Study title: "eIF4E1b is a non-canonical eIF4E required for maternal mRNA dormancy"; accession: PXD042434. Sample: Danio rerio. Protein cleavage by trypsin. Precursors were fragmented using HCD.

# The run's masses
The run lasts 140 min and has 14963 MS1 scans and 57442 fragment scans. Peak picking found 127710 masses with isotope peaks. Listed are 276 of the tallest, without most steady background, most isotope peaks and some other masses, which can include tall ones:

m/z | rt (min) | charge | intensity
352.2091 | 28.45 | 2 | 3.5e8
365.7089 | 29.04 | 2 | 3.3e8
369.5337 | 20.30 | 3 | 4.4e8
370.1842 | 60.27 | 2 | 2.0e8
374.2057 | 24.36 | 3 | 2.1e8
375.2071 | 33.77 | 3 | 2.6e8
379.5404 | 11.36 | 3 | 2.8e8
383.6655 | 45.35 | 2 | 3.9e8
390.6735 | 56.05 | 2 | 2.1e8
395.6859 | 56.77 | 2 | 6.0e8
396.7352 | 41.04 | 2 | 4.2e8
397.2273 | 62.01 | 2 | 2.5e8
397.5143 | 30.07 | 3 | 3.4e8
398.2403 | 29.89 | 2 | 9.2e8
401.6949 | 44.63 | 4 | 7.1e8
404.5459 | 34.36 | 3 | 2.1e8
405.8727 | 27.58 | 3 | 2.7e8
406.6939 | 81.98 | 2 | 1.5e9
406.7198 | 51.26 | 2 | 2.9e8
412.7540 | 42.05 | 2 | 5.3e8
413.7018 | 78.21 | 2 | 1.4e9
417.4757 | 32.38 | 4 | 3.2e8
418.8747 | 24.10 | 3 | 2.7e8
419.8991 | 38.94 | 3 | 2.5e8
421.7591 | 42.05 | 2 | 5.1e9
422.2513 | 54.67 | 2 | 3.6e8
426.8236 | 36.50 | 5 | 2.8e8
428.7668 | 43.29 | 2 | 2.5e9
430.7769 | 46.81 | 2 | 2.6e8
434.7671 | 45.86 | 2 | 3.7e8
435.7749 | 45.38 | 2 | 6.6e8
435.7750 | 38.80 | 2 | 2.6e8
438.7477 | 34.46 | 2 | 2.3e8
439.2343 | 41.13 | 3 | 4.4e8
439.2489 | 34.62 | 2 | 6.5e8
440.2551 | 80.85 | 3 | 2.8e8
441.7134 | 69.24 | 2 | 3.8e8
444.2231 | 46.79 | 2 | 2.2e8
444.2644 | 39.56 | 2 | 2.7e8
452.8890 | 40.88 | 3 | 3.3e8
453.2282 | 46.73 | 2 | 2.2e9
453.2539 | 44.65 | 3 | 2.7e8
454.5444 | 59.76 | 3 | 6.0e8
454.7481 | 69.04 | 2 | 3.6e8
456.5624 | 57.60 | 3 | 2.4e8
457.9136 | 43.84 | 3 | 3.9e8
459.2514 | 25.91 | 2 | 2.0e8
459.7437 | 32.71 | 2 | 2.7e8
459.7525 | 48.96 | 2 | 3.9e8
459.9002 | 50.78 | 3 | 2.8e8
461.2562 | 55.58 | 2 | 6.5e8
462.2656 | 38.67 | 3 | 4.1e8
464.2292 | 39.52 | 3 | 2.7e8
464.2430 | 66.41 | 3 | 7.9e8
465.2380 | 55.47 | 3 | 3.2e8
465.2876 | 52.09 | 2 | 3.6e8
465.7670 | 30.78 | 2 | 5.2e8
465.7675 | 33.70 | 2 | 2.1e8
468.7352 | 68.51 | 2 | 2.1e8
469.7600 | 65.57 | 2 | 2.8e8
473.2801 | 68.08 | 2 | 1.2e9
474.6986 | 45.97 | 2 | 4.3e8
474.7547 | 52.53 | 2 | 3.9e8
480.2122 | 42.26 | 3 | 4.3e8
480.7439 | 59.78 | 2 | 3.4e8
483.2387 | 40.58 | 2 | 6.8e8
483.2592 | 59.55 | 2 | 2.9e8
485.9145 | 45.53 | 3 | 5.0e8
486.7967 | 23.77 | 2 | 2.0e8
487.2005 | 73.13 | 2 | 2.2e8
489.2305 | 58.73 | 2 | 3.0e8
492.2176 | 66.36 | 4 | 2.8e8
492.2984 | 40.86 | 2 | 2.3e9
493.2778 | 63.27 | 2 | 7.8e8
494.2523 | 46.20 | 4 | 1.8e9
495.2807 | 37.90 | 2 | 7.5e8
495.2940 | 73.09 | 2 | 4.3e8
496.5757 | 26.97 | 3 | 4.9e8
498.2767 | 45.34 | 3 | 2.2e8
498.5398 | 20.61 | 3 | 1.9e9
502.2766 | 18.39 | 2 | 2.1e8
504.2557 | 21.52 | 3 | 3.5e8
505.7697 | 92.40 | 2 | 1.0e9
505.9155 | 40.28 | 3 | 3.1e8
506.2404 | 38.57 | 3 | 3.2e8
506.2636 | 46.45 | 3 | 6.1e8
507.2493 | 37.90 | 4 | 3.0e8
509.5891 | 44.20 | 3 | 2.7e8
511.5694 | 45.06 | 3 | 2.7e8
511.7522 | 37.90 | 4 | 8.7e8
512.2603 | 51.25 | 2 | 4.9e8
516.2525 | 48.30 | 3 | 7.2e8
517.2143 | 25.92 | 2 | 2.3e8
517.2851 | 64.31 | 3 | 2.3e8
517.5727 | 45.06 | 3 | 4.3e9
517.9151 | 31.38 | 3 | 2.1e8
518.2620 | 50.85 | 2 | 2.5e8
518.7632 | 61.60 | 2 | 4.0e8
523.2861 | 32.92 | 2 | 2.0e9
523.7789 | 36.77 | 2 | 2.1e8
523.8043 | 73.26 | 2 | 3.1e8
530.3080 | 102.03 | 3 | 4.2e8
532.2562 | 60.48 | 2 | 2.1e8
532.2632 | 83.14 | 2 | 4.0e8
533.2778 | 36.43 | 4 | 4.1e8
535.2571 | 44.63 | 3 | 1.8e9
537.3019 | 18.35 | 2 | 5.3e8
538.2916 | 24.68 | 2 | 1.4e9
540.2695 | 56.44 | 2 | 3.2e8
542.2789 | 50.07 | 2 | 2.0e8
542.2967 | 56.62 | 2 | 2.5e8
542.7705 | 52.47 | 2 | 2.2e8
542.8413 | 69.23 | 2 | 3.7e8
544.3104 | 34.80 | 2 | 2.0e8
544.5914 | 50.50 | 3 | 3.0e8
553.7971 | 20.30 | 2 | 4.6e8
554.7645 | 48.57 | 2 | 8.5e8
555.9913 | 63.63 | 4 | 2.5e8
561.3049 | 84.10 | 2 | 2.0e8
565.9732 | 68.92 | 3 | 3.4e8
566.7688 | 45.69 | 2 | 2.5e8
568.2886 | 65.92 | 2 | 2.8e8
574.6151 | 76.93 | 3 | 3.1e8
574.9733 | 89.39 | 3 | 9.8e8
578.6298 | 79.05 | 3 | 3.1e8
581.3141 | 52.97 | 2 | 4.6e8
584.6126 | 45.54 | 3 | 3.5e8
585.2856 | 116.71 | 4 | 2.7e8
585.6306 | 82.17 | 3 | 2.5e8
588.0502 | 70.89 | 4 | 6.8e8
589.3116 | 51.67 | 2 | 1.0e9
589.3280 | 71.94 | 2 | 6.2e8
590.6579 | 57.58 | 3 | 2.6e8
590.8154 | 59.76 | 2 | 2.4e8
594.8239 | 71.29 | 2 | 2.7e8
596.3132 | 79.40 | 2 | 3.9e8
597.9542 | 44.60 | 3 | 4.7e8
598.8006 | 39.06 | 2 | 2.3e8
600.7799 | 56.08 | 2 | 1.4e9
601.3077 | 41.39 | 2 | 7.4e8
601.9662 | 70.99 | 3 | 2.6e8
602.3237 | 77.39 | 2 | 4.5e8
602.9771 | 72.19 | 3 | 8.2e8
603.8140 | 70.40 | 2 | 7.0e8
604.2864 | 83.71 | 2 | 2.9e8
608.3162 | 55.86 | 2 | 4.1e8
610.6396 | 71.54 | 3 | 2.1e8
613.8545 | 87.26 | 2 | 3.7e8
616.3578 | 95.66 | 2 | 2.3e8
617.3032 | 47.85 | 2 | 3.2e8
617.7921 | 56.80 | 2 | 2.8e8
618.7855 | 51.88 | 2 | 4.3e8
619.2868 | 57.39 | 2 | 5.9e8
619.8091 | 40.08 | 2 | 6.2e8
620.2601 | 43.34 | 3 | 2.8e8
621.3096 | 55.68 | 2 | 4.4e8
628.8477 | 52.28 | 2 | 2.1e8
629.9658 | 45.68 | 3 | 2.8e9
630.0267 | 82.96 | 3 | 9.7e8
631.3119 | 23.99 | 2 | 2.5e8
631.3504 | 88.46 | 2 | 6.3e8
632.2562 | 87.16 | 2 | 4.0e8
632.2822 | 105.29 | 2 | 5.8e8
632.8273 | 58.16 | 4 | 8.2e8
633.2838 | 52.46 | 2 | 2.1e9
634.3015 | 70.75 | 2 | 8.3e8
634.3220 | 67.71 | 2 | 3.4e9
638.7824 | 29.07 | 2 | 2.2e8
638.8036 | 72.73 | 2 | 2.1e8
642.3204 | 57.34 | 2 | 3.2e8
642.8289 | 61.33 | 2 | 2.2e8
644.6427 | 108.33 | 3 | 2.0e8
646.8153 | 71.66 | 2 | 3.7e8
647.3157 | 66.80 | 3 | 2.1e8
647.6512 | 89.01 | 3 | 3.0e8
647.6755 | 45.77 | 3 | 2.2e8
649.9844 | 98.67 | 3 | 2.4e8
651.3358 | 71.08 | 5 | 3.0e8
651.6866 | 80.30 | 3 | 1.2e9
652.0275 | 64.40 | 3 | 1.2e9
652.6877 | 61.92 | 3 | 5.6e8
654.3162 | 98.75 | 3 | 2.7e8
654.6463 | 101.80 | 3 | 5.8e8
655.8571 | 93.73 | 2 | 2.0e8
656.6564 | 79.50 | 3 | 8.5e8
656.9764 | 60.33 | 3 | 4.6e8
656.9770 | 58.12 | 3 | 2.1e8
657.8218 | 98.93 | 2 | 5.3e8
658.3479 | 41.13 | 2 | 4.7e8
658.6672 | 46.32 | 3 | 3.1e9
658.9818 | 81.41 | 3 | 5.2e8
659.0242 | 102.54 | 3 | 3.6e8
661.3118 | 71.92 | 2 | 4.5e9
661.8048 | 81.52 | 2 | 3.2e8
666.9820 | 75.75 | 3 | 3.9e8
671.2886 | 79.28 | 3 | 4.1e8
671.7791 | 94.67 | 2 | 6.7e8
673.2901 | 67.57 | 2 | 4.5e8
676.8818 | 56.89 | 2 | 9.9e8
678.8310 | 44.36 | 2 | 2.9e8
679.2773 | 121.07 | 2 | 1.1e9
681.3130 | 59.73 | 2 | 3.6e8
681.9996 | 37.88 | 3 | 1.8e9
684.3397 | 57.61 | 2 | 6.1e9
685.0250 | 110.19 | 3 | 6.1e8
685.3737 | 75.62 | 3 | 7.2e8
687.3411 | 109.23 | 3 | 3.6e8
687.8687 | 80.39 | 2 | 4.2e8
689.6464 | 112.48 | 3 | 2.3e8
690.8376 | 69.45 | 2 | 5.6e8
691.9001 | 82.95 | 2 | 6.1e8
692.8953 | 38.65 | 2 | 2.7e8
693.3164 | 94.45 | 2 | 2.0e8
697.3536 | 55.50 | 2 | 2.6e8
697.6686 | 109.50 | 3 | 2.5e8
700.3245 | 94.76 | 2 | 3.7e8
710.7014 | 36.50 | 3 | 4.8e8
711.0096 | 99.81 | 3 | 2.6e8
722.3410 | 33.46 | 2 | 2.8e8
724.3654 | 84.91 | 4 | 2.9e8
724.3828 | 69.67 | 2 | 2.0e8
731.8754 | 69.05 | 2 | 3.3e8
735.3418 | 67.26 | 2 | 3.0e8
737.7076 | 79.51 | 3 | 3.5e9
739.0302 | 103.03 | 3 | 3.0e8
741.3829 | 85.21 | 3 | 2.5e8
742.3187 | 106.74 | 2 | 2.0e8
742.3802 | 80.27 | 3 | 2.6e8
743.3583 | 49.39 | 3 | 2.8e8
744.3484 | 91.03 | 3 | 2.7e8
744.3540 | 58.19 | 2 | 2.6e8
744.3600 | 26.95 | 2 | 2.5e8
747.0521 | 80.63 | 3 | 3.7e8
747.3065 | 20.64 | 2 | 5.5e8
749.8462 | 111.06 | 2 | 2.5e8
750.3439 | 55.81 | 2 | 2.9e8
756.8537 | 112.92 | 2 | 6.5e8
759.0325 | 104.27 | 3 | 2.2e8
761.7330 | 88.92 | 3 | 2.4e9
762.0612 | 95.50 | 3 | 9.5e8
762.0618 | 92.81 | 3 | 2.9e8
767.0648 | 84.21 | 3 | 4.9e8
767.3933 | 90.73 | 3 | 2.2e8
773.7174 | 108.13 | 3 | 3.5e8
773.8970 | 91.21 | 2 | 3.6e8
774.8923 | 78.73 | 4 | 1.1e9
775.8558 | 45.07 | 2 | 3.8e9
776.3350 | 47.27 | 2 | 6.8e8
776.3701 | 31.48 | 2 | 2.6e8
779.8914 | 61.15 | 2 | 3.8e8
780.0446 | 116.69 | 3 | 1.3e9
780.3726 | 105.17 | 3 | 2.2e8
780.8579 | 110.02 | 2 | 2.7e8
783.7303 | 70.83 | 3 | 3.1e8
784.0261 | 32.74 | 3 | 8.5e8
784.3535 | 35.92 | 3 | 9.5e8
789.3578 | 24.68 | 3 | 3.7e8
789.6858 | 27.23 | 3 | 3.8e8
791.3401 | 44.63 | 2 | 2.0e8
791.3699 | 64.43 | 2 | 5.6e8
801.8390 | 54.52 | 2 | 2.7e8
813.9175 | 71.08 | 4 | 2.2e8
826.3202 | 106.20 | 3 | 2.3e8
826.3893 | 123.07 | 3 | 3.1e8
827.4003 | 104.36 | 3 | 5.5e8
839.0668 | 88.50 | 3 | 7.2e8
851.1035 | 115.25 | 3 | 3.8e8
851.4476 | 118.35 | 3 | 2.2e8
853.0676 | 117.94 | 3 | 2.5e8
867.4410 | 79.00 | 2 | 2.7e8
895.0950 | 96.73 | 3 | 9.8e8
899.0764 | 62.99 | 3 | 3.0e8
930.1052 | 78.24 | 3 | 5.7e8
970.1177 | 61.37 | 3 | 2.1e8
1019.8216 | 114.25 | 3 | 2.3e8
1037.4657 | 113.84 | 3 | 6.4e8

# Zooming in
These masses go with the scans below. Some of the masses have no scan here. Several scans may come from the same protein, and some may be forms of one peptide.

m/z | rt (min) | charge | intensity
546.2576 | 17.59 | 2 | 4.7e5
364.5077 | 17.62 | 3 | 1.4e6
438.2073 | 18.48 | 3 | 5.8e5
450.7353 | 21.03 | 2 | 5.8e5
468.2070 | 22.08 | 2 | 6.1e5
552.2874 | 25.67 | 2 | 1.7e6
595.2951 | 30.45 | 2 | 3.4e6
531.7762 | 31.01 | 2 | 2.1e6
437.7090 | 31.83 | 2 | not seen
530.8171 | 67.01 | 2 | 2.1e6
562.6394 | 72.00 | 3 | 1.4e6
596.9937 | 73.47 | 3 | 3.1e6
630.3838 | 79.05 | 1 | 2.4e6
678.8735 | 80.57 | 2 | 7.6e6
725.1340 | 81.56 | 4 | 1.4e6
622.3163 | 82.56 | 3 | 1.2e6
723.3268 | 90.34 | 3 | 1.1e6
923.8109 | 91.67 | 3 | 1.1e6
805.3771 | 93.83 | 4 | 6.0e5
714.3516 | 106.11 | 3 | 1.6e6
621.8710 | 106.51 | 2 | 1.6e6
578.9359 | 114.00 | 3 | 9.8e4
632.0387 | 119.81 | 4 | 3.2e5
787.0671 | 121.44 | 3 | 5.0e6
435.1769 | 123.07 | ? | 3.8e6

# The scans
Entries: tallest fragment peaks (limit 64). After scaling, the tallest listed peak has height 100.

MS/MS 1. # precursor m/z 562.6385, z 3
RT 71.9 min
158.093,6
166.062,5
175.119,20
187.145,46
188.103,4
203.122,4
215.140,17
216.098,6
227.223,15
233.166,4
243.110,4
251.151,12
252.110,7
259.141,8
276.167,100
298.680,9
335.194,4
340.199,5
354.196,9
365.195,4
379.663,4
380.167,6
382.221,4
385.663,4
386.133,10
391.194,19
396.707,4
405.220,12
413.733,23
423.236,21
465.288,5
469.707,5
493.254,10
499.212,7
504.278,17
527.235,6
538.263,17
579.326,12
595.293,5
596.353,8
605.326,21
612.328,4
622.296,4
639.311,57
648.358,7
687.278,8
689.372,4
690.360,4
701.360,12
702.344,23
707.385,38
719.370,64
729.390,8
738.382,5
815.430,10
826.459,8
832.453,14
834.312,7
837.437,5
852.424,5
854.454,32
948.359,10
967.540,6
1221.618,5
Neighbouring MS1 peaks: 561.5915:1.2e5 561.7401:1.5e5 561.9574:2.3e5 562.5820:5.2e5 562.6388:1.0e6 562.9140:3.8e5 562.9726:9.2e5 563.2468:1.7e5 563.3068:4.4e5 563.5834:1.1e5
Peak assignments: y1 +R at 175.119, y2 +T at 276.167, y3 +D at 391.194, y4 +L at 504.278, y5 +T at 605.326, y6 +N at 719.370, y7 +L at 832.453, y10 +NQF at 1221.618, b2 +TL at 215.140, b5 +IHN at 579.326, b6 +Q at 707.385, b6^2+ at 354.196, b7 +F at 854.454, b8 +L at 967.540, b11^2+ +NTL at 648.358, y1-NH3 at 158.093, y2-NH3 at 259.141, y6-H2O at 701.360, y6-NH3 at 702.344, y7-NH3 at 815.430, b6-H2O at 689.372, b6-NH3 at 690.360, a2 at 187.145, a7 at 826.459, NT-CO internal at 188.103, NT internal at 216.098, NQ internal at 243.110, IH internal at 251.151, HN internal at 252.110, IHN internal at 365.195, HNQ internal at 380.167, IHNQ internal at 493.254, HNQF internal at 527.235
Sequences that fit:
* TLIHNQFLNTLDTR | 0.99

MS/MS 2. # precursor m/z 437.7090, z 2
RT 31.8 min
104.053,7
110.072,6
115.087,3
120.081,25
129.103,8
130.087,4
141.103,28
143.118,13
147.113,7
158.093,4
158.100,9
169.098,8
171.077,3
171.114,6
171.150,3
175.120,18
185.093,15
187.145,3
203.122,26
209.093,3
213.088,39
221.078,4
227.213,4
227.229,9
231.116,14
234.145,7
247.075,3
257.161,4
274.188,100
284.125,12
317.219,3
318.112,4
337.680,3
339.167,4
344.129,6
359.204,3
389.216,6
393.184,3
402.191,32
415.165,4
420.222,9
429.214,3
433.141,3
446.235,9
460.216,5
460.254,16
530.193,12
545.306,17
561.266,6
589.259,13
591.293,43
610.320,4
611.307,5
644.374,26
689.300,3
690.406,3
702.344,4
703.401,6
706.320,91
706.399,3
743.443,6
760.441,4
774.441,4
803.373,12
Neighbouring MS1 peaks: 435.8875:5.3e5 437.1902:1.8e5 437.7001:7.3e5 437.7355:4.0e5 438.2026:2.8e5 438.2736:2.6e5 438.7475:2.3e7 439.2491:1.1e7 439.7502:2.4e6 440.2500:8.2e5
Peak assignments: y1 +R at 175.120, y2 +V at 274.188, y3 +D at 389.216, y4 +A at 460.254, y5 +M at 591.293, y6 +D at 706.320, y7 +P at 803.373, y7^2+ at 402.191, b2 +AP at 169.098, b3 +D at 284.125, b4 +M at 415.165, y1-NH3 at 158.093, y2-NH3 at 257.161, y6-NH3 at 689.300, y7-H2O^2+ at 393.184, a2 at 141.103, PD-CO internal at 185.093, PD internal at 213.088, DM internal at 247.075, DMA internal at 318.112, PDM internal at 344.129, DMAD internal at 433.141, PDMAD internal at 530.193, imm. M at 104.053
Sequences that fit:
* APDMADVR | 0.99

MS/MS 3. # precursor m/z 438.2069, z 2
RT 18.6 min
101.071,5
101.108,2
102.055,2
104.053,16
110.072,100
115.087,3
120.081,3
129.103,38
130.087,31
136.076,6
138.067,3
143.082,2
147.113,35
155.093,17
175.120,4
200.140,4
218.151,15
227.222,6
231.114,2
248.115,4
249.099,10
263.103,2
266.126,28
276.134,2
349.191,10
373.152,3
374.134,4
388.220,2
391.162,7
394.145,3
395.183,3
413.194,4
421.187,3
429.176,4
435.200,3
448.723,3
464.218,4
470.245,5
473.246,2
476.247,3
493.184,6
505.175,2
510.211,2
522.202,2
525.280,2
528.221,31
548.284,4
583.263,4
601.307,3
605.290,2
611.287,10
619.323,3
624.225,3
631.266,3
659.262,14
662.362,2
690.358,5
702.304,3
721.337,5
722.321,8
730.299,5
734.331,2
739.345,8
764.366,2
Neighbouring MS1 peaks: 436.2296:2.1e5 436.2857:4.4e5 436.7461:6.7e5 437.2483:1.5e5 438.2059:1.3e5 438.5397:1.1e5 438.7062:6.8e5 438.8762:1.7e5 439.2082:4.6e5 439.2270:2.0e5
Peak assignments: none made
Sequences that fit: no confident match

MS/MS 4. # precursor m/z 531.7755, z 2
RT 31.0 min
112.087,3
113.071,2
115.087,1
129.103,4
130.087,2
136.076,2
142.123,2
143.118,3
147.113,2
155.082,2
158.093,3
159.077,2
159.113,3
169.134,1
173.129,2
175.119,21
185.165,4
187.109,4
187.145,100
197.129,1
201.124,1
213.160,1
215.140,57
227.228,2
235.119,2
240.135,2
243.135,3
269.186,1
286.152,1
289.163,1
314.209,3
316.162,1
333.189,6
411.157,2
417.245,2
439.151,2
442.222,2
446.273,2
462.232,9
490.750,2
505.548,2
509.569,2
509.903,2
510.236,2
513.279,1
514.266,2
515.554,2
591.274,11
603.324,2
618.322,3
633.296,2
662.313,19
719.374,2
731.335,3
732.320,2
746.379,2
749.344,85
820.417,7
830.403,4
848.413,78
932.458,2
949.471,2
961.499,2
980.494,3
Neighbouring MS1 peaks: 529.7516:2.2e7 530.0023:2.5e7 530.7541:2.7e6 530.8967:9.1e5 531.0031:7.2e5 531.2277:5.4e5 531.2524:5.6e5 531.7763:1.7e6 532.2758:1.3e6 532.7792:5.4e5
Peak assignments: y1 +R at 175.119, y3 +SA at 333.189, y4 +E at 462.232, y5 +E at 591.274, y6 +A at 662.313, y7 +S at 749.344, y8 +V at 848.413, y9 +L at 961.499, b2 +TL at 215.140, b3 +V at 314.209, y1-NH3 at 158.093, y3-NH3 at 316.162, y7-H2O at 731.335, y7-NH3 at 732.320, y8-H2O at 830.403, b2-H2O at 197.129, a2 at 187.145, SA internal at 159.077, VS-CO internal at 159.113, LV-CO internal at 185.165, VS internal at 187.109, LV internal at 213.160, imm. R-NH3 at 112.087
Sequences that fit:
* TLVSAEESAR | 0.99

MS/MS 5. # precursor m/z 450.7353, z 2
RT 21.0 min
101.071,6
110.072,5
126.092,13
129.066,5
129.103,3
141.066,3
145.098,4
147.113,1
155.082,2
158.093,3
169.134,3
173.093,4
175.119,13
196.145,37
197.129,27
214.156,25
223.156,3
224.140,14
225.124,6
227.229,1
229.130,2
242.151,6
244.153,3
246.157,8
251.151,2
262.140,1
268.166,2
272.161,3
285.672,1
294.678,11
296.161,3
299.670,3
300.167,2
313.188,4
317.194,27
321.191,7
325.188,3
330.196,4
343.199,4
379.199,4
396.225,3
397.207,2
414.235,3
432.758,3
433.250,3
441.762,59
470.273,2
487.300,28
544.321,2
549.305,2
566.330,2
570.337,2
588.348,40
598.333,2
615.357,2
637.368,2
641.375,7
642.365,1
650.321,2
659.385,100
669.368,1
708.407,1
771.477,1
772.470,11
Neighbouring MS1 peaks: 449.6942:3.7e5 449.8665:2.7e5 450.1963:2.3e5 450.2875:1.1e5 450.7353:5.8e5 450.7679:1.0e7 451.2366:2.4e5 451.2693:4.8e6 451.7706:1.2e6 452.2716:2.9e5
Peak assignments: y1 +K at 147.113, y2 +D at 262.140, y6 at 650.321, b2 +HL at 251.151, y1-H2O at 129.103, a2 at 223.156, imm. H at 110.072
Sequences that fit:
* HLAVSMDK | 0.50

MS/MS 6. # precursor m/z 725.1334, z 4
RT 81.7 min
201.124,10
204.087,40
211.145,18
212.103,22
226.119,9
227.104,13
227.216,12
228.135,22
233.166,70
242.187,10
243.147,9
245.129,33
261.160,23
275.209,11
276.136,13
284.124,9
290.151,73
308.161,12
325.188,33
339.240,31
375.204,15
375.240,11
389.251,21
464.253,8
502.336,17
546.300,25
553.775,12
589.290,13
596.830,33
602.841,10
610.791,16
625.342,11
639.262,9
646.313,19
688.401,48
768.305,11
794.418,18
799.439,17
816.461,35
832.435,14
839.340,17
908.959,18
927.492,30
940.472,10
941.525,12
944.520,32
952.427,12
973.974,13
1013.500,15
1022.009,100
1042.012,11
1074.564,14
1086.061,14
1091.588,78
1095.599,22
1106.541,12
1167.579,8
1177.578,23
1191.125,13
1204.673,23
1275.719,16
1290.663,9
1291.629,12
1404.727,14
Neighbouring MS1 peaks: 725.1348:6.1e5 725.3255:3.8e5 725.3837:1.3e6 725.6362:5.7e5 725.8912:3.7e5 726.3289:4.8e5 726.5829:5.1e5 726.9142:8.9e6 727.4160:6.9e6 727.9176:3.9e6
Peak assignments: y2 +KK at 275.209, y3 +N at 389.251, y4 +I at 502.336, y6 +GE at 688.401, y7 +Q at 816.461, y8 +Q at 944.520, y9 +F at 1091.588, y9^2+ at 546.300, y10 +I at 1204.673, y10^2+ at 602.841, y11 +A at 1275.719, y16^2+ at 908.959, y18^2+ +PE at 1022.009, y19^2+ +K at 1086.061, y21^2+ +PL at 1191.125, y21^3+ at 794.418, y22^3+ +N at 832.435, b3 +AAF at 290.151, y7-NH3 at 799.439, y8-NH3 at 927.492, y8-NH3^2+ at 464.253, y9-NH3 at 1074.564, y18-NH3^2+ at 1013.500, PL internal at 211.145, NP internal at 212.103, PE internal at 227.104, IN internal at 228.135, FI-CO internal at 233.166, LK internal at 242.187, NK internal at 243.147, FI internal at 261.160, FQ internal at 276.136, PEG internal at 284.124, INP internal at 325.188, PLK internal at 339.240, FIN internal at 375.204, PEGPEE internal at 639.262
Sequences that fit:
* AAFINPLKPEGPEEEAIFQQGEINKK | 0.99

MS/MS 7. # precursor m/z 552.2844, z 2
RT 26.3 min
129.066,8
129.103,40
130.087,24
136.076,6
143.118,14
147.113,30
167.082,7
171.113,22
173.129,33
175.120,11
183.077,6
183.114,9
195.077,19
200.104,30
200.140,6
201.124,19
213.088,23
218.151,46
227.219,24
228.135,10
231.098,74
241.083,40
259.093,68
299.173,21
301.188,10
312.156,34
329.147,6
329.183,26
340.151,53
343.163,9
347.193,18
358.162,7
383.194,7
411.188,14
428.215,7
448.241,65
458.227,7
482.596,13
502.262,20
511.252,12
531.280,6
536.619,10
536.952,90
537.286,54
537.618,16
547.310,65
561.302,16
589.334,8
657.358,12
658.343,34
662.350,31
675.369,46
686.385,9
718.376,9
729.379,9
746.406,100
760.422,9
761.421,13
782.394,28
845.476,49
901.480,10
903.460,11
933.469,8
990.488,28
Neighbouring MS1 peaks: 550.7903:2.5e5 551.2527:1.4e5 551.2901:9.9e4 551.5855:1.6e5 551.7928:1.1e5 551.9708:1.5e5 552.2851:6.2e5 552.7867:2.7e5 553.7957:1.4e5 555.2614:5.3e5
Peak assignments: y1 +K at 147.113, y2 +A at 218.151, y3 +E at 347.193, y4 +T at 448.241, y5 +V at 547.310, y6 +Q at 675.369, y7 +A at 746.406, y8 +V at 845.476, b2 +EE at 259.093, b3 +V at 358.162, y1-H2O at 129.103, y1-NH3 at 130.087, y2-H2O at 200.140, y2-NH3 at 201.124, y3-H2O at 329.183, y6-H2O at 657.358, y6-NH3 at 658.343, y7-NH3 at 729.379, b2-H2O at 241.083, b3-H2O at 340.151, b4-H2O at 411.188, a2 at 231.098, VA-CO internal at 143.118, VA internal at 171.113, AQ internal at 200.104, QV internal at 228.135, VAQ internal at 299.173, EVAQ internal at 428.215, QVTE internal at 458.227
Sequences that fit:
* EEVAQVTEAK | 0.99

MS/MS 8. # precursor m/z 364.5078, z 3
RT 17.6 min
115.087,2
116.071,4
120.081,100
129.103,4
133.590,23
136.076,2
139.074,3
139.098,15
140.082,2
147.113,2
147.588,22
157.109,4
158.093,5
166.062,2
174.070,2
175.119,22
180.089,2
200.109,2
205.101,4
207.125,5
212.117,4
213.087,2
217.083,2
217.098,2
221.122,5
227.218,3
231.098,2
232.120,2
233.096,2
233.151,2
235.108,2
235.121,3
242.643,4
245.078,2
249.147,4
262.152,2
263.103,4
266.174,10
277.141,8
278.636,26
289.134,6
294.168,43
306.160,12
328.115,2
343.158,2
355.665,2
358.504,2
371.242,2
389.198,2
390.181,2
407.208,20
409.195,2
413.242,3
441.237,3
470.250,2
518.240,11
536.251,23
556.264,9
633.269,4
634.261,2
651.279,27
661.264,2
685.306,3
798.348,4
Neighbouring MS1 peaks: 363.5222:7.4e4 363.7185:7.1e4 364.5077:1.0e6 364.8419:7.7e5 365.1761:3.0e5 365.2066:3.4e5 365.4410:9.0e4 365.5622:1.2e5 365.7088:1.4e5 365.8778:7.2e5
Peak assignments: y1 +R at 175.119, y2 +M at 306.160, y3 +T at 407.208, y4 +E at 536.251, y5 +D at 651.279, y6 +F at 798.348, b2 +RH at 294.168, b2^2+ at 147.588, b3 +F at 441.237, b3^2+ at 221.122, b4 +D at 556.264, b4^2+ at 278.636, b5 +E at 685.306, b5^2+ at 343.158, y1-H2O at 157.109, y1-NH3 at 158.093, y2-NH3 at 289.134, y3-H2O at 389.198, y3-NH3 at 390.181, y4-H2O at 518.240, y5-H2O at 633.269, b2-NH3 at 277.141, b2-NH3^2+ at 139.074, b3-H2O^2+ at 212.117, a2 at 266.174, a3 at 413.242, precursor-H2O^3+ at 358.504, TM-CO internal at 205.101, ET-H2O internal at 213.087, DE-CO internal at 217.083, ET internal at 231.098, TM internal at 233.096, FD-CO internal at 235.108, DE internal at 245.078, FD internal at 263.103, imm. F at 120.081
Sequences that fit:
* RHFDETMR | 0.99

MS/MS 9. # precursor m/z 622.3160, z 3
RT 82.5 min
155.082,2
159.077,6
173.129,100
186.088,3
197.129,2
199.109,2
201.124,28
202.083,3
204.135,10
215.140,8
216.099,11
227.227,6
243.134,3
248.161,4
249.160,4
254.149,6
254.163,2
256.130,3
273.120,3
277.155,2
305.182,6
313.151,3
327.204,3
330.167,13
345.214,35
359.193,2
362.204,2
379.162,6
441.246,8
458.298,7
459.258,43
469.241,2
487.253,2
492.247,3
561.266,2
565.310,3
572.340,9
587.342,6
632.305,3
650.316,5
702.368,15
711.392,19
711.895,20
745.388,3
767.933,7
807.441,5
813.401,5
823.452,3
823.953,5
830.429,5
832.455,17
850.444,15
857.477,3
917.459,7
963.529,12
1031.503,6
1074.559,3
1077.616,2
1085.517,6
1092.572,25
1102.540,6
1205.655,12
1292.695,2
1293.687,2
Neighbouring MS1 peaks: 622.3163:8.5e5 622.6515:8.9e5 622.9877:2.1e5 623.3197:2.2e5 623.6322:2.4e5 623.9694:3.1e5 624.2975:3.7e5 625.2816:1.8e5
Peak assignments: y2 +TK at 248.161, y3 +P at 345.214, y4 +L at 458.298, y5 +E at 587.342, y6 +D at 702.368, y7 +Q at 830.429, y8 +S at 917.459, y9 +N at 1031.503, y10 +A at 1102.540, b2 +AS at 159.077, b4 +LS at 359.193, b5 +Q at 487.253, b6 +Y at 650.316, y3-H2O at 327.204, y7-NH3 at 813.401, y10-NH3 at 1085.517, b3-H2O at 254.149, b5-H2O at 469.241, b6-H2O at 632.305, b7-H2O at 745.388, a5 at 459.258, ANS internal at 273.120, SQY internal at 379.162, LSQY internal at 492.247
Sequences that fit:
* ASLSQYLANSQDELPTK | 0.99

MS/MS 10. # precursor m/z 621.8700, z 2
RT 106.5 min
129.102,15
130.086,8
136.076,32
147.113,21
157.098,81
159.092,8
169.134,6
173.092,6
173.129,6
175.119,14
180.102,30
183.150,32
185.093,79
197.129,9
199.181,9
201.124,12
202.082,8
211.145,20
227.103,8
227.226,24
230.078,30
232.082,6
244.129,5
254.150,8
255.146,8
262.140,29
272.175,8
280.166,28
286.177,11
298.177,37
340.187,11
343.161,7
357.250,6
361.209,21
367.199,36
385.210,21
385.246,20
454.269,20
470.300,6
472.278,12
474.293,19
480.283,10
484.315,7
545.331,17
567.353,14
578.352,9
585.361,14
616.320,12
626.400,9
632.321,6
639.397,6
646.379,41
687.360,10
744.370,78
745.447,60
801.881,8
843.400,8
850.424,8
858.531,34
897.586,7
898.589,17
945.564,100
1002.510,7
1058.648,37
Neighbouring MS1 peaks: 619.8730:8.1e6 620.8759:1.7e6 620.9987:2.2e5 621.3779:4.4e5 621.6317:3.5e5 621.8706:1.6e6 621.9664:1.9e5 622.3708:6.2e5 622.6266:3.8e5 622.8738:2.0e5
Peak assignments: y1 +K at 147.113, y2 +D at 262.140, y3 +V at 361.209, y4 +L at 474.293, y5 +A at 545.331, y6 +T at 646.379, y7 +V at 745.447, y8 +I at 858.531, y9 +S at 945.564, y10 +L at 1058.648, y11^2+ +P at 578.352, b2 +SP at 185.093, b3 +L at 298.177, b4 +S at 385.210, y1-H2O at 129.102, y1-NH3 at 130.086, y2-H2O at 244.129, b3-H2O at 280.166, b4-H2O at 367.199, b5-H2O at 480.283, a2 at 157.098, TA internal at 173.092, LS-CO internal at 173.129, PL-CO internal at 183.150, LS internal at 201.124, PL internal at 211.145, TAL internal at 286.177, IVTA internal at 385.246
Sequences that fit:
* SPLSIVTALVDK | 0.99

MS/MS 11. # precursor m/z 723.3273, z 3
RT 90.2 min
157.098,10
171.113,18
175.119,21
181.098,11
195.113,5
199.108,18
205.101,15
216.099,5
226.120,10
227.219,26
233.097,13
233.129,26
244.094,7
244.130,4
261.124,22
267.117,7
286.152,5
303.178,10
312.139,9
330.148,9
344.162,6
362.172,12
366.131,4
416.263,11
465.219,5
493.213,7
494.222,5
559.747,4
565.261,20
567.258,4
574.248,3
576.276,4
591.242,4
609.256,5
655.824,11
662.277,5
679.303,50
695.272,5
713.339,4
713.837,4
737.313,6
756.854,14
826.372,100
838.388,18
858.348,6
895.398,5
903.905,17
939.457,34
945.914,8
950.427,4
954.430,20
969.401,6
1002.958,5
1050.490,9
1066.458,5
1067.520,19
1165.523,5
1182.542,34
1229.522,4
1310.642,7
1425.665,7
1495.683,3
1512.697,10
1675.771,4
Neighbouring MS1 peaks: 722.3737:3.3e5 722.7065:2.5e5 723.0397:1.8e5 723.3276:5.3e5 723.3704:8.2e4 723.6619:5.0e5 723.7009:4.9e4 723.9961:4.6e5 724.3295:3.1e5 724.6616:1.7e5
Peak assignments: y1 +R at 175.119, y2 +Q at 303.178, y3 +I at 416.263, y4 +C[+45.9877] at 565.261, y5 +N at 679.303, y6 +F at 826.372, y7 +I at 939.457, y8 +Q at 1067.520, y9 +D at 1182.542, y10 +K at 1310.642, y10^2+ at 655.824, y11 +D at 1425.665, y11^2+ at 713.339, y12 +S at 1512.697, y12^2+ at 756.854, y13 +Y at 1675.771, y13^2+ at 838.388, y14^2+ +M at 903.905, y15^2+ +T at 954.430, y16^2+ +P at 1002.958, b2 +YP at 261.124, b3 +T at 362.172, b4 +M at 493.213, b10 at 1229.522, y2-NH3 at 286.152, y5-NH3 at 662.277, y8-NH3 at 1050.490, y9-NH3 at 1165.523, y12-NH3 at 1495.683, y14-NH3^2+ at 895.398, y15-NH3^2+ at 945.914, b3-H2O at 344.162, b8-NH3 at 969.401, a2 at 233.129, a4 at 465.219, PT-CO internal at 171.113, PT-H2O internal at 181.098, PT internal at 199.108, TM-CO internal at 205.101, DQ-CO internal at 216.099, TM internal at 233.097, DQ internal at 244.094, DK internal at 244.130, PTM-H2O internal at 312.139, PTM internal at 330.148, YSD internal at 366.131, YSDK internal at 494.222, PTMYSD internal at 695.272, y11^2+ M+1 at 713.837
Sequences that fit:
* YPTMYSDKDQIFNC[+45.9877]IQR | 0.90

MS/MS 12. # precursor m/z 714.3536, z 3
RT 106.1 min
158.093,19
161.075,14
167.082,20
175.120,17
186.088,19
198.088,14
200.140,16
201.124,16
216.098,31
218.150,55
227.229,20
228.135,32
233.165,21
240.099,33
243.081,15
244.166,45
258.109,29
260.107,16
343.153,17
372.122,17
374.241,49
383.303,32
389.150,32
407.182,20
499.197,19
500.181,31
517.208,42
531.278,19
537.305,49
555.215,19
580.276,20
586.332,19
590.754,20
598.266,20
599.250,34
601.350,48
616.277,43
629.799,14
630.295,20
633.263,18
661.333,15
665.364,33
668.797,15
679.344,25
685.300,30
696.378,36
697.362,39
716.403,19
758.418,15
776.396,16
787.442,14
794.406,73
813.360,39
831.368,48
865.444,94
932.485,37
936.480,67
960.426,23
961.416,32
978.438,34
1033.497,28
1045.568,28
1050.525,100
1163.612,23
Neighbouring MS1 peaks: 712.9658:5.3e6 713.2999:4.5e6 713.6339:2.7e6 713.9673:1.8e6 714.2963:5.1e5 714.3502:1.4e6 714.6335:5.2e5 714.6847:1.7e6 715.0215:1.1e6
Peak assignments: y2 +AK at 218.150, y4 +GV at 374.241, y5 +Y at 537.305, y6 +Q at 665.364, y7 +E at 794.406, y8 +A at 865.444, y9 +A at 936.480, y10 +N at 1050.525, y11 +L at 1163.612, b2 +QM at 260.107, b3 +E at 389.150, b4 +Q at 517.208, b5 +V at 616.277, b7 +SQ at 831.368, b8 +F at 978.438, y2-H2O at 200.140, y2-NH3 at 201.124, y7-H2O at 776.396, y10-NH3 at 1033.497, b2-NH3 at 243.081, b3-NH3 at 372.122, b4-H2O at 499.197, b4-NH3 at 500.181, b5-H2O at 598.266, b5-NH3 at 599.250, b6-H2O at 685.300, b7-H2O at 813.360, b8-H2O at 960.426, b8-NH3 at 961.416, NA-CO internal at 158.093, NA internal at 186.088, SQ-H2O internal at 198.088, SQ internal at 216.098, QV internal at 228.135, EQ-H2O internal at 240.099, EQ internal at 258.109
Sequences that fit:
* QMEQVSQFLNAAEQYGVAK | 0.99

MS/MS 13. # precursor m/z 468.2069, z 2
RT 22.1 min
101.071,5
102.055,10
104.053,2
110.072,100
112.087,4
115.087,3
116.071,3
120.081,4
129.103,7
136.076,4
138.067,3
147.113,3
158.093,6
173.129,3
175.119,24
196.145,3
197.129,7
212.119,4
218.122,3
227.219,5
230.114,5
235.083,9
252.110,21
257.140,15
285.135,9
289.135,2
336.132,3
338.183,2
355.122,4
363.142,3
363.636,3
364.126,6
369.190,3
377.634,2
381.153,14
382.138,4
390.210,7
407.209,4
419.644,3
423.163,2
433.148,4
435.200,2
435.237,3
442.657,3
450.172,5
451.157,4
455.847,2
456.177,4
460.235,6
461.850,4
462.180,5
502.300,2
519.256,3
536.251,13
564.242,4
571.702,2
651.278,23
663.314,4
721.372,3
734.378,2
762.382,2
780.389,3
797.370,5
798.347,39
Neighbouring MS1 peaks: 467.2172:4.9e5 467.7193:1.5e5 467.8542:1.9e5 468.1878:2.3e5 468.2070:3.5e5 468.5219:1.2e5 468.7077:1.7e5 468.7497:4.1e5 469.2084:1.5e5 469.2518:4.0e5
Against scan 8, the neutral mass is about 156.10 Da lighter. Recurring here: scan 8's y1, y3, y4, y5 and y6. Moved by the same mass: scan 8's b3 to 285.135 (b2 here).
Peak assignments: y1 +R at 175.119, y3 +TM at 407.209, y4 +E at 536.251, y5 +D at 651.278, y6 +F at 798.347, b2 +HF at 285.135, b6^2+ at 381.153, y1-NH3 at 158.093, y2-NH3 at 289.135, a2 at 257.140, imm. E at 102.055, imm. M at 104.053, imm. H at 110.072, imm. R-NH3 at 112.087, imm. F at 120.081
Sequences that fit:
* HFDETMR | 0.99
Another precursor seems to contribute: RYDEVVR, 2+, precursor 468.75. Ions: b3 at 435.200, y4 at 502.300, b4 at 564.242, b5 at 663.314, b6 at 762.382, y6 at 780.389

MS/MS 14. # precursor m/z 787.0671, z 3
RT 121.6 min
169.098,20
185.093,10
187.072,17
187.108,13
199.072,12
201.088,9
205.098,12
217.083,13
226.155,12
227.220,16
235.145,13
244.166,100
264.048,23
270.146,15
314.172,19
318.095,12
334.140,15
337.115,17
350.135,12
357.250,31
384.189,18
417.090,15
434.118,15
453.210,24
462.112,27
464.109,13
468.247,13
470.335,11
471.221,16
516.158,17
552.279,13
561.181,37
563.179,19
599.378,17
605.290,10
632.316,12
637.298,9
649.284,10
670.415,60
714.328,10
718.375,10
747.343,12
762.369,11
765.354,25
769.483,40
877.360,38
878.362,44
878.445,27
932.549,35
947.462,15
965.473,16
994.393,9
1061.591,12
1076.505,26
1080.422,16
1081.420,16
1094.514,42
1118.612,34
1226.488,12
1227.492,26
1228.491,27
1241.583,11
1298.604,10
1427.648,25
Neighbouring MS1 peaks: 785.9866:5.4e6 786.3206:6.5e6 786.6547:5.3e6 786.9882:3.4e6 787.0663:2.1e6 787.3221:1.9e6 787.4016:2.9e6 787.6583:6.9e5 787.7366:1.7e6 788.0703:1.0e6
Peak assignments: y2 +PK at 244.166, y3 +L at 357.250, y4 +I at 470.335, y5 +E at 599.378, y6 +A at 670.415, y7 +V at 769.483, y8 +Y at 932.549, y9 +E at 1061.591, y10 +G at 1118.612, b6 at 637.298, b7 +Q at 765.354, b8 +L at 878.445, b9 +S at 965.473, b10 +E at 1094.514, b11 +F at 1241.583, b12 +G at 1298.604, b13 +E at 1427.648, b13^2+ at 714.328, y2-H2O at 226.155, b7-H2O at 747.343, b9-H2O at 947.462, b10-H2O at 1076.505, a2 at 185.093, GE internal at 187.072, SE-H2O internal at 199.072, AE internal at 201.088, FG internal at 205.098, SE internal at 217.083, AEI internal at 314.172, EFG internal at 334.140, GEY internal at 350.135
Sequences that fit:
* DPVTHSQLSEFGEYVAEILPK | 0.99

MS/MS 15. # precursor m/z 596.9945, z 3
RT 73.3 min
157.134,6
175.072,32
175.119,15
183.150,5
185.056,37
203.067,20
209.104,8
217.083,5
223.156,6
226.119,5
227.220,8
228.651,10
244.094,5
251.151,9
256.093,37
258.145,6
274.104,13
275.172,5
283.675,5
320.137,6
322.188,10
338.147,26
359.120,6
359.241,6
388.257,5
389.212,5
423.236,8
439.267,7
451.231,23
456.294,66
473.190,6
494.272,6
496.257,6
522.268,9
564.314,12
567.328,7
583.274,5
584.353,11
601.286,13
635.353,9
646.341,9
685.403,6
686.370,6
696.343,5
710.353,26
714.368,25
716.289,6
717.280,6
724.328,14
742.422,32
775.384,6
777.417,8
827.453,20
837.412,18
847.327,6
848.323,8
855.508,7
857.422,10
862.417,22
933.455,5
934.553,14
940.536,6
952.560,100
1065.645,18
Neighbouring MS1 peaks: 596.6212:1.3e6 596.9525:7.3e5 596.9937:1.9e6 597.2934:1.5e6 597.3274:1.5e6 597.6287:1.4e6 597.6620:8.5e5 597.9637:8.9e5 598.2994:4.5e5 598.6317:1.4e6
Peak assignments: y1 +R at 175.119, y3 +AL at 359.241, y4 +P at 456.294, y4^2+ at 228.651, y5 +Q at 584.353, y6 +T at 685.403, y7 +G at 742.422, y8 +L at 855.508, y9 +P at 952.560, y10 +L at 1065.645, b2 +DS at 203.067, b3 +A at 274.104, b7 at 724.328, b8 +L at 837.412, y4-NH3 at 439.267, y5-NH3 at 567.328, y9-H2O at 934.553, b2-H2O at 185.056, b3-H2O at 256.093, a2 at 175.072, AH internal at 209.104, HL-CO internal at 223.156, QP internal at 226.119, HL internal at 251.151, EAH-H2O internal at 320.137, AHL internal at 322.188, EAH internal at 338.147, IEAH internal at 451.231
Sequences that fit:
* DSAIEAHLPLGTQPALR | 0.99
Another precursor seems to contribute: KFGYVDFASEEELQK, 3+, precursor 597.29. Ions: y2 at 275.172, y3 at 388.257, b4 at 496.257, y5 at 646.341, b6 at 710.353, y6 at 775.384, b7 at 857.422, y7 at 862.417, y8 at 933.455

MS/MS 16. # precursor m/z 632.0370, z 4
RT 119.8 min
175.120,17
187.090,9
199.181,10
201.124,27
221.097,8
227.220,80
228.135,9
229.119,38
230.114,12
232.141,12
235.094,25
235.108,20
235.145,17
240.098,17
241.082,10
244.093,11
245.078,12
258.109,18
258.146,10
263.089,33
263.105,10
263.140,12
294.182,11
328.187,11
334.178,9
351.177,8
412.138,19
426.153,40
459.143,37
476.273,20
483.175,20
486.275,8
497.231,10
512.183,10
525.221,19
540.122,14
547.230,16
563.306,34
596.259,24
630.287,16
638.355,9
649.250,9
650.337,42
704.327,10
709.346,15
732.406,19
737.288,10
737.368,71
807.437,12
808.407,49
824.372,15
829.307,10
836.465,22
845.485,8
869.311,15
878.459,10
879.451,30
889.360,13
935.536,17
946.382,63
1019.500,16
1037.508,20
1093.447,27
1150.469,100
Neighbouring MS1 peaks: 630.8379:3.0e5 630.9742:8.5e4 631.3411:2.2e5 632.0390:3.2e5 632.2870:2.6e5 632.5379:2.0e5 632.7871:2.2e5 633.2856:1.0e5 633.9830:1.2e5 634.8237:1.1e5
Peak assignments: none made
Sequences that fit: unknown

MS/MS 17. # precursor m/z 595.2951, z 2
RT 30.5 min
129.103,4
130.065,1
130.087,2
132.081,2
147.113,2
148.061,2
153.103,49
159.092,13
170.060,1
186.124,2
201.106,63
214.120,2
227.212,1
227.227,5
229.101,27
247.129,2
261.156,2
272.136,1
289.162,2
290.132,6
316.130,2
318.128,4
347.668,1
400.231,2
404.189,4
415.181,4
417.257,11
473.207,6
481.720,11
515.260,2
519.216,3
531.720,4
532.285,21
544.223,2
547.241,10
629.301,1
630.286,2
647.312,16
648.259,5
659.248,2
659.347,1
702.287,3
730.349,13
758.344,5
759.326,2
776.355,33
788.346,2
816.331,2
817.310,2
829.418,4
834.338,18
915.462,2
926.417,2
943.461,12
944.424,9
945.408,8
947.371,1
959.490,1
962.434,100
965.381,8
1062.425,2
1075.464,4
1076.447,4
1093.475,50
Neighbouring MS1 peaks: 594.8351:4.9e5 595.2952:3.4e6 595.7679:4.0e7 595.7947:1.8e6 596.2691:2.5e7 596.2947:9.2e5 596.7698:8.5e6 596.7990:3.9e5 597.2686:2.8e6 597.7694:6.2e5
Peak assignments: none made
Sequences that fit: not identified

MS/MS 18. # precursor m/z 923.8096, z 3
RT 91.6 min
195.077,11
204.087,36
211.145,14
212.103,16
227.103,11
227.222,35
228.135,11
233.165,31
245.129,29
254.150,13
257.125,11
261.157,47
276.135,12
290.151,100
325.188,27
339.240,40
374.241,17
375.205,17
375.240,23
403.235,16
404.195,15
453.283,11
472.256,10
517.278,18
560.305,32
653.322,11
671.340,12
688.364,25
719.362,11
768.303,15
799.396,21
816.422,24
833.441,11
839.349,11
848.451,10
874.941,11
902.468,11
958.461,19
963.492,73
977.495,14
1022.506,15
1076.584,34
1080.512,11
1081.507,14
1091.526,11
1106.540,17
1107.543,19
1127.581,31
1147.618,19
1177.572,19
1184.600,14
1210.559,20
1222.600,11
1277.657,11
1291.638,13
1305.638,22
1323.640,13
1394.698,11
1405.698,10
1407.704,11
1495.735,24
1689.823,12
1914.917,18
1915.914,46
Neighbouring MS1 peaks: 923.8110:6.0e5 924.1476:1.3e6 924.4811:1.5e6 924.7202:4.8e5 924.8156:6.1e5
Against scan 6, the neutral mass is about 128.10 Da lighter. The peaks in common include scan 6's b3. Shifted by that mass: that scan's y3 to 261.157 (y2 here), y4 to 374.241 (y3 here), y6 to 560.305 (y5 here), y7 to 688.364 (y6 here), y8 to 816.422 (y7 here).
Peak assignments: y2 +NK at 261.157, y3 +I at 374.241, y5 +GE at 560.305, y6 +Q at 688.364, y7 +Q at 816.422, y8 +F at 963.492, y9 +I at 1076.584, y10 +A at 1147.618, y12 +EE at 1405.698, y17 at 1914.917, b3 +AAF at 290.151, b4 +I at 403.235, b5 +N at 517.278, y6-NH3 at 671.340, y7-NH3 at 799.396, a4 at 375.240, INP internal at 325.188, PLK internal at 339.240, FIN internal at 375.205, FQQ internal at 404.195, NPLK internal at 453.283, FINP internal at 472.256
Sequences that fit:
* AAFINPLKPEGPEEEAIFQQGEINK | 0.99

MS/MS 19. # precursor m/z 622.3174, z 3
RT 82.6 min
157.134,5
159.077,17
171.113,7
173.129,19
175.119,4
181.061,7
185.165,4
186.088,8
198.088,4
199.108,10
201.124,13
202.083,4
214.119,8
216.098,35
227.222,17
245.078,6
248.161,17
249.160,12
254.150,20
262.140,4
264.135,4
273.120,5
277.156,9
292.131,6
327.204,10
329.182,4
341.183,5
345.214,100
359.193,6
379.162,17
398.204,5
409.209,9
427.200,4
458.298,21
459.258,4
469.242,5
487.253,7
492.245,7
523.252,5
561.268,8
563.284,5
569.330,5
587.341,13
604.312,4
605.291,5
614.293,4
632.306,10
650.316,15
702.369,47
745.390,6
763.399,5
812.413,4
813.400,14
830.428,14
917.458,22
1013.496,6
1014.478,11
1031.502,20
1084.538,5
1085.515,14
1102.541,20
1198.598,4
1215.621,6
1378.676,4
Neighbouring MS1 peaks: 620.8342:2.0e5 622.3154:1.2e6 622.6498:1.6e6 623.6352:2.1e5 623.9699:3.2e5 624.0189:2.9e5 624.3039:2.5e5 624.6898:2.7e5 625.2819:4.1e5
The same precursor as scan 9 and at about the same time. The peaks in common include that scan's y3, y4, y5, y6, y7, y8, y9 and y10.
Peak assignments: y2 +TK at 248.161, y3 +P at 345.214, y4 +L at 458.298, y5 +E at 587.341, y6 +D at 702.369, y7 +Q at 830.428, y8 +S at 917.458, y9 +N at 1031.502, y10 +A at 1102.541, y11 +L at 1215.621, y12 +Y at 1378.676, b2 +AS at 159.077, b4 +LS at 359.193, b5 +Q at 487.253, b6 +Y at 650.316, b7 +L at 763.399, y3-H2O at 327.204, y5-H2O at 569.330, y7-H2O at 812.413, y7-NH3 at 813.400, y9-H2O at 1013.496, y9-NH3 at 1014.478, y10-H2O at 1084.538, y10-NH3 at 1085.515, y11-NH3 at 1198.598, b3-H2O at 254.150, b4-H2O at 341.183, b5-H2O at 469.242, b6-H2O at 632.306, b7-H2O at 745.390, a5 at 459.258, PT-CO internal at 171.113, SL-CO internal at 173.129, AN internal at 186.088, SQ-H2O internal at 198.088, PT internal at 199.108, SL internal at 201.124, NS internal at 202.083, SQ internal at 216.098, DE internal at 245.078, YL-CO internal at 249.160, QY-CO internal at 264.135, ANS internal at 273.120, YL internal at 277.156, QY internal at 292.131, LSQ internal at 329.182, SQY internal at 379.162, LSQY internal at 492.245
Sequences that fit:
* ASLSQYLANSQDELPTK | 0.99

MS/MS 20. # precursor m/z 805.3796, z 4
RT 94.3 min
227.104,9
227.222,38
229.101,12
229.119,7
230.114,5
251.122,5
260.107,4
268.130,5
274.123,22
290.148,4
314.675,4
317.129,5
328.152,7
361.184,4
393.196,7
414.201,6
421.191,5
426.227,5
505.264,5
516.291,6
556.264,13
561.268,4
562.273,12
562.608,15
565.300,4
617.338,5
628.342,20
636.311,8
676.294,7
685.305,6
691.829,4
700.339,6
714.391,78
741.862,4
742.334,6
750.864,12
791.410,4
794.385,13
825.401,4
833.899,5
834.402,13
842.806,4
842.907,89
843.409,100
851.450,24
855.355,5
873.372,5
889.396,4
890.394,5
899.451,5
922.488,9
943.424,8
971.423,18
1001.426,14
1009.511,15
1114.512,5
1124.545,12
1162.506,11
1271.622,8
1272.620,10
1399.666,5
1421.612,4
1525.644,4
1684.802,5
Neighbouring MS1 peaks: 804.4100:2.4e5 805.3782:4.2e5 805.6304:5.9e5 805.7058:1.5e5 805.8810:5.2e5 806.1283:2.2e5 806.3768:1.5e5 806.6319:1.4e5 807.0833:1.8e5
Peak assignments: y4 at 516.291, y5 +T at 617.338, y6 +P at 714.391, y7 +H at 851.450, y7^2+ at 426.227, y8 +A at 922.488, y9 +S at 1009.511, y9^2+ at 505.264, y10 +D at 1124.545, y11 +F at 1271.622, y11^2+ at 636.311, y12 +Q at 1399.666, y12^2+ at 700.339, y13^2+ +T at 750.864, y14^2+ +S at 794.385, y15 +P at 1684.802, y15^2+ at 842.907, y15^3+ at 562.273, y16^2+ +I at 899.451, b3 +AAM at 274.123, b4 +F at 421.191, b11 at 1162.506, b13 +MQ at 1421.612, y12-NH3^2+ at 691.829, y13-H2O^2+ at 741.862, y15-H2O^2+ at 833.899, y15-NH3^2+ at 834.402, b8-H2O at 843.409, a4 at 393.196, PE internal at 227.104, LD internal at 229.119, TQ internal at 230.114, MQ internal at 260.107, GMQ internal at 317.129, PET internal at 328.152, PSTQ internal at 414.201, PETLD internal at 556.264, PSTQF internal at 561.268, PSTQFD internal at 676.294, PETLDE internal at 685.305, y15^3+ M+1 at 562.608, y11 M+1 at 1272.620
Sequences that fit:
* AAMFPETLDEGMQIPSTQFDSAHPTNVQR | 0.99

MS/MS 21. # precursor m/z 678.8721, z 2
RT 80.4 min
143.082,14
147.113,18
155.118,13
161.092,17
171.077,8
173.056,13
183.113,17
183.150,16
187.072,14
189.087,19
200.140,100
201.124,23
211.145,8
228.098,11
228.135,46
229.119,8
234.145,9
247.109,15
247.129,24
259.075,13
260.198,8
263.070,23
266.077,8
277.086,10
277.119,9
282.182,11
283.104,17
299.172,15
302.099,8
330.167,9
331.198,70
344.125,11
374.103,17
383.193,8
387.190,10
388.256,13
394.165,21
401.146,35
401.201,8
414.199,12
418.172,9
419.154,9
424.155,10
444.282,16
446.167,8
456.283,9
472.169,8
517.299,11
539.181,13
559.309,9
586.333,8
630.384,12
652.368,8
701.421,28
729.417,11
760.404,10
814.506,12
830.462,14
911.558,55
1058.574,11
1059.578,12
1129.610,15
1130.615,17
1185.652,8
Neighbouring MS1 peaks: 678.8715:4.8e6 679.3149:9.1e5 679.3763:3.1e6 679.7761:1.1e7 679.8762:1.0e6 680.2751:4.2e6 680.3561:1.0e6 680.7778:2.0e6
Peak assignments: y1 +K at 147.113, y2 +S at 234.145, y3 +P at 331.198, y4 +I at 444.282, y5 +D at 559.309, y7 +AV at 729.417, y8 +T at 830.462, y10 +DL at 1058.574, y11 +A at 1129.610, b2 +NL at 228.135, b3 +A at 299.172, b4 +D at 414.199, a2 at 200.140, DLT internal at 330.167, TAVD internal at 387.190, ADLT internal at 401.201, y10 M+1 at 1059.578, y11 M+1 at 1130.615
Sequences that fit:
* NLADLTAVDIPSK | 0.99

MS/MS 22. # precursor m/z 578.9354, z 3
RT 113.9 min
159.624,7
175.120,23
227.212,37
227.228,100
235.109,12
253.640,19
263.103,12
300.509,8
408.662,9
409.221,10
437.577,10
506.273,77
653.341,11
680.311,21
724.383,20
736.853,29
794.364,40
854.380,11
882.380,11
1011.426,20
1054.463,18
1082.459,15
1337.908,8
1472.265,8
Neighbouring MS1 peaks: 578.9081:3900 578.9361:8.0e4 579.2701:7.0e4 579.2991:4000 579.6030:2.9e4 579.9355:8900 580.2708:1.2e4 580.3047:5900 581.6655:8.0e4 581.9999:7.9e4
Peak assignments: y1 +R at 175.120, y3 +AY at 409.221, y4 +P at 506.273, y4^2+ at 253.640, y5 +F at 653.341, y6 +A at 724.383, y11^2+ at 680.311, y12^2+ +L at 736.853, y13^2+ +D at 794.364, b2 +FD at 263.103, b8 at 1011.426, b9 +A at 1082.459, a2 at 235.109, a9 at 1054.463
Sequences that fit:
* FDLNSPWEAFPAYR + a sodium ion in place of a proton (+21.982 Da) (site open) | 0.90

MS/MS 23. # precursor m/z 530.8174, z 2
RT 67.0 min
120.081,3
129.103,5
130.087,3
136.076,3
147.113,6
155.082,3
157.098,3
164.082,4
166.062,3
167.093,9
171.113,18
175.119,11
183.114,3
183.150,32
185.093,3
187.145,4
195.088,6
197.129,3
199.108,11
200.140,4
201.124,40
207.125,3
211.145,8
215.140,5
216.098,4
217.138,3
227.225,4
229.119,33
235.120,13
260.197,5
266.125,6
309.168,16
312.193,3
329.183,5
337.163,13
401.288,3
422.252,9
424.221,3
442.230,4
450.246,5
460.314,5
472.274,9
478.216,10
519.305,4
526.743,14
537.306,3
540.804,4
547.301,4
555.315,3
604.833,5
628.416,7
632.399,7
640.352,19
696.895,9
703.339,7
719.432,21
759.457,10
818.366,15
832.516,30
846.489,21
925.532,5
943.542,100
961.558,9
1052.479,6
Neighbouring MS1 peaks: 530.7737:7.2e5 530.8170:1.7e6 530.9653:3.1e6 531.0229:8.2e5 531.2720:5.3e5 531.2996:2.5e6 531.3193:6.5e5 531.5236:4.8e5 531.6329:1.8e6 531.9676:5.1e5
Peak assignments: y1 +K at 147.113, y2 +L at 260.197, y4 +SL at 460.314, y6 +TA at 632.399, y7 +S at 719.432, y8 +L at 832.516, y9 +E at 961.558, b2 +VE at 229.119, y1-H2O at 129.103, y1-NH3 at 130.087, y9-H2O at 943.542, y9-H2O^2+ at 472.274, a2 at 201.124
Sequences that fit:
* VELSTASLLK | 0.99
Another precursor seems to contribute: TPIAAGHPSMNLLLR, 3+, precursor 530.97. Ions: y1 at 175.119, b2 at 199.108, b3 at 312.193, y3 at 401.288, y5 at 628.416, y6 at 759.457, y7 at 846.489

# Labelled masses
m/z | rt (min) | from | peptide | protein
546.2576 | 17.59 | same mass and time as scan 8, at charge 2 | RHFDETMR | acot9.1
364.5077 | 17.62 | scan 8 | RHFDETMR | acot9.1
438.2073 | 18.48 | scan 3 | unknown | -
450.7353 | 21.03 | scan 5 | HLAVSMDK (only a guess) | b4galt1l, if the peptide is right
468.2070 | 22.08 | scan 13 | HFDETMR | acot9.1
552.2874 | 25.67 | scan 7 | EEVAQVTEAK | snd1
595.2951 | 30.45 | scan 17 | unknown | -
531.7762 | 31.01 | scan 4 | TLVSAEESAR | snd1
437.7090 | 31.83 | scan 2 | APDMADVR | a variant or close relative of acot9.1
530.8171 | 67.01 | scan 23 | VELSTASLLK | acot9.1
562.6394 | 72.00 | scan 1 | TLIHNQFLNTLDTR | acot9.1
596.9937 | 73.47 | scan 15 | DSAIEAHLPLGTQPALR | acot9.1
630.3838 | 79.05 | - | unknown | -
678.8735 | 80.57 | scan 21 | NLADLTAVDIPSK | ndufs3
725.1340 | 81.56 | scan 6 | AAFINPLKPEGPEEEAIFQQGEINKK | acot9.1
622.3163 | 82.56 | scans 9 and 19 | ASLSQYLANSQDELPTK | a variant or close relative of acot9.1
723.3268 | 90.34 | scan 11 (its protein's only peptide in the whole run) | YPTMYSDKDQIFNC[+45.9877]IQR | mgst3b (rests on one peptide)
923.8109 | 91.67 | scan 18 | AAFINPLKPEGPEEEAIFQQGEINK | acot9.1
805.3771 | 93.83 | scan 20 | AAMFPETLDEGMQIPSTQFDSAHPTNVQR | ctnnb1
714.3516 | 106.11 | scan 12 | QMEQVSQFLNAAEQYGVAK | tagln
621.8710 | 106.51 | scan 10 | SPLSIVTALVDK | acot9.1
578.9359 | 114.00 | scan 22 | FDLNSPWEAFPAYR + a sodium ion in place of a proton (+21.982 Da) (site open) | ndufs3
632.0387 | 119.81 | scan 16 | unknown | -
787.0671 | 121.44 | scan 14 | DPVTHSQLSEFGEYVAEILPK | ndufs3
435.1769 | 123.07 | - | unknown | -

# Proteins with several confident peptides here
- Scans 1, 2, 6, 8, 9, 10, 13, 15, 18, 19 and 23: 10 peptides of Acyl-CoA thioesterase 9, tandem duplicate 1 (acot9.1, F1R961) or of its close relatives.
- Scans 4 and 7: 2 peptides of Staphylococcal nuclease domain-containing protein 1 (snd1, Q7ZT42). These scans cover residues 645-654 and 670-679 of its 897 residues.
- Scans 14, 21 and 22: 3 peptides of NADH dehydrogenase [ubiquinone] iron-sulfur protein 3, mitochondrial (ndufs3, Q566S4). These scans cover residues 44-64, 103-115 and 226-239 of its 255 residues.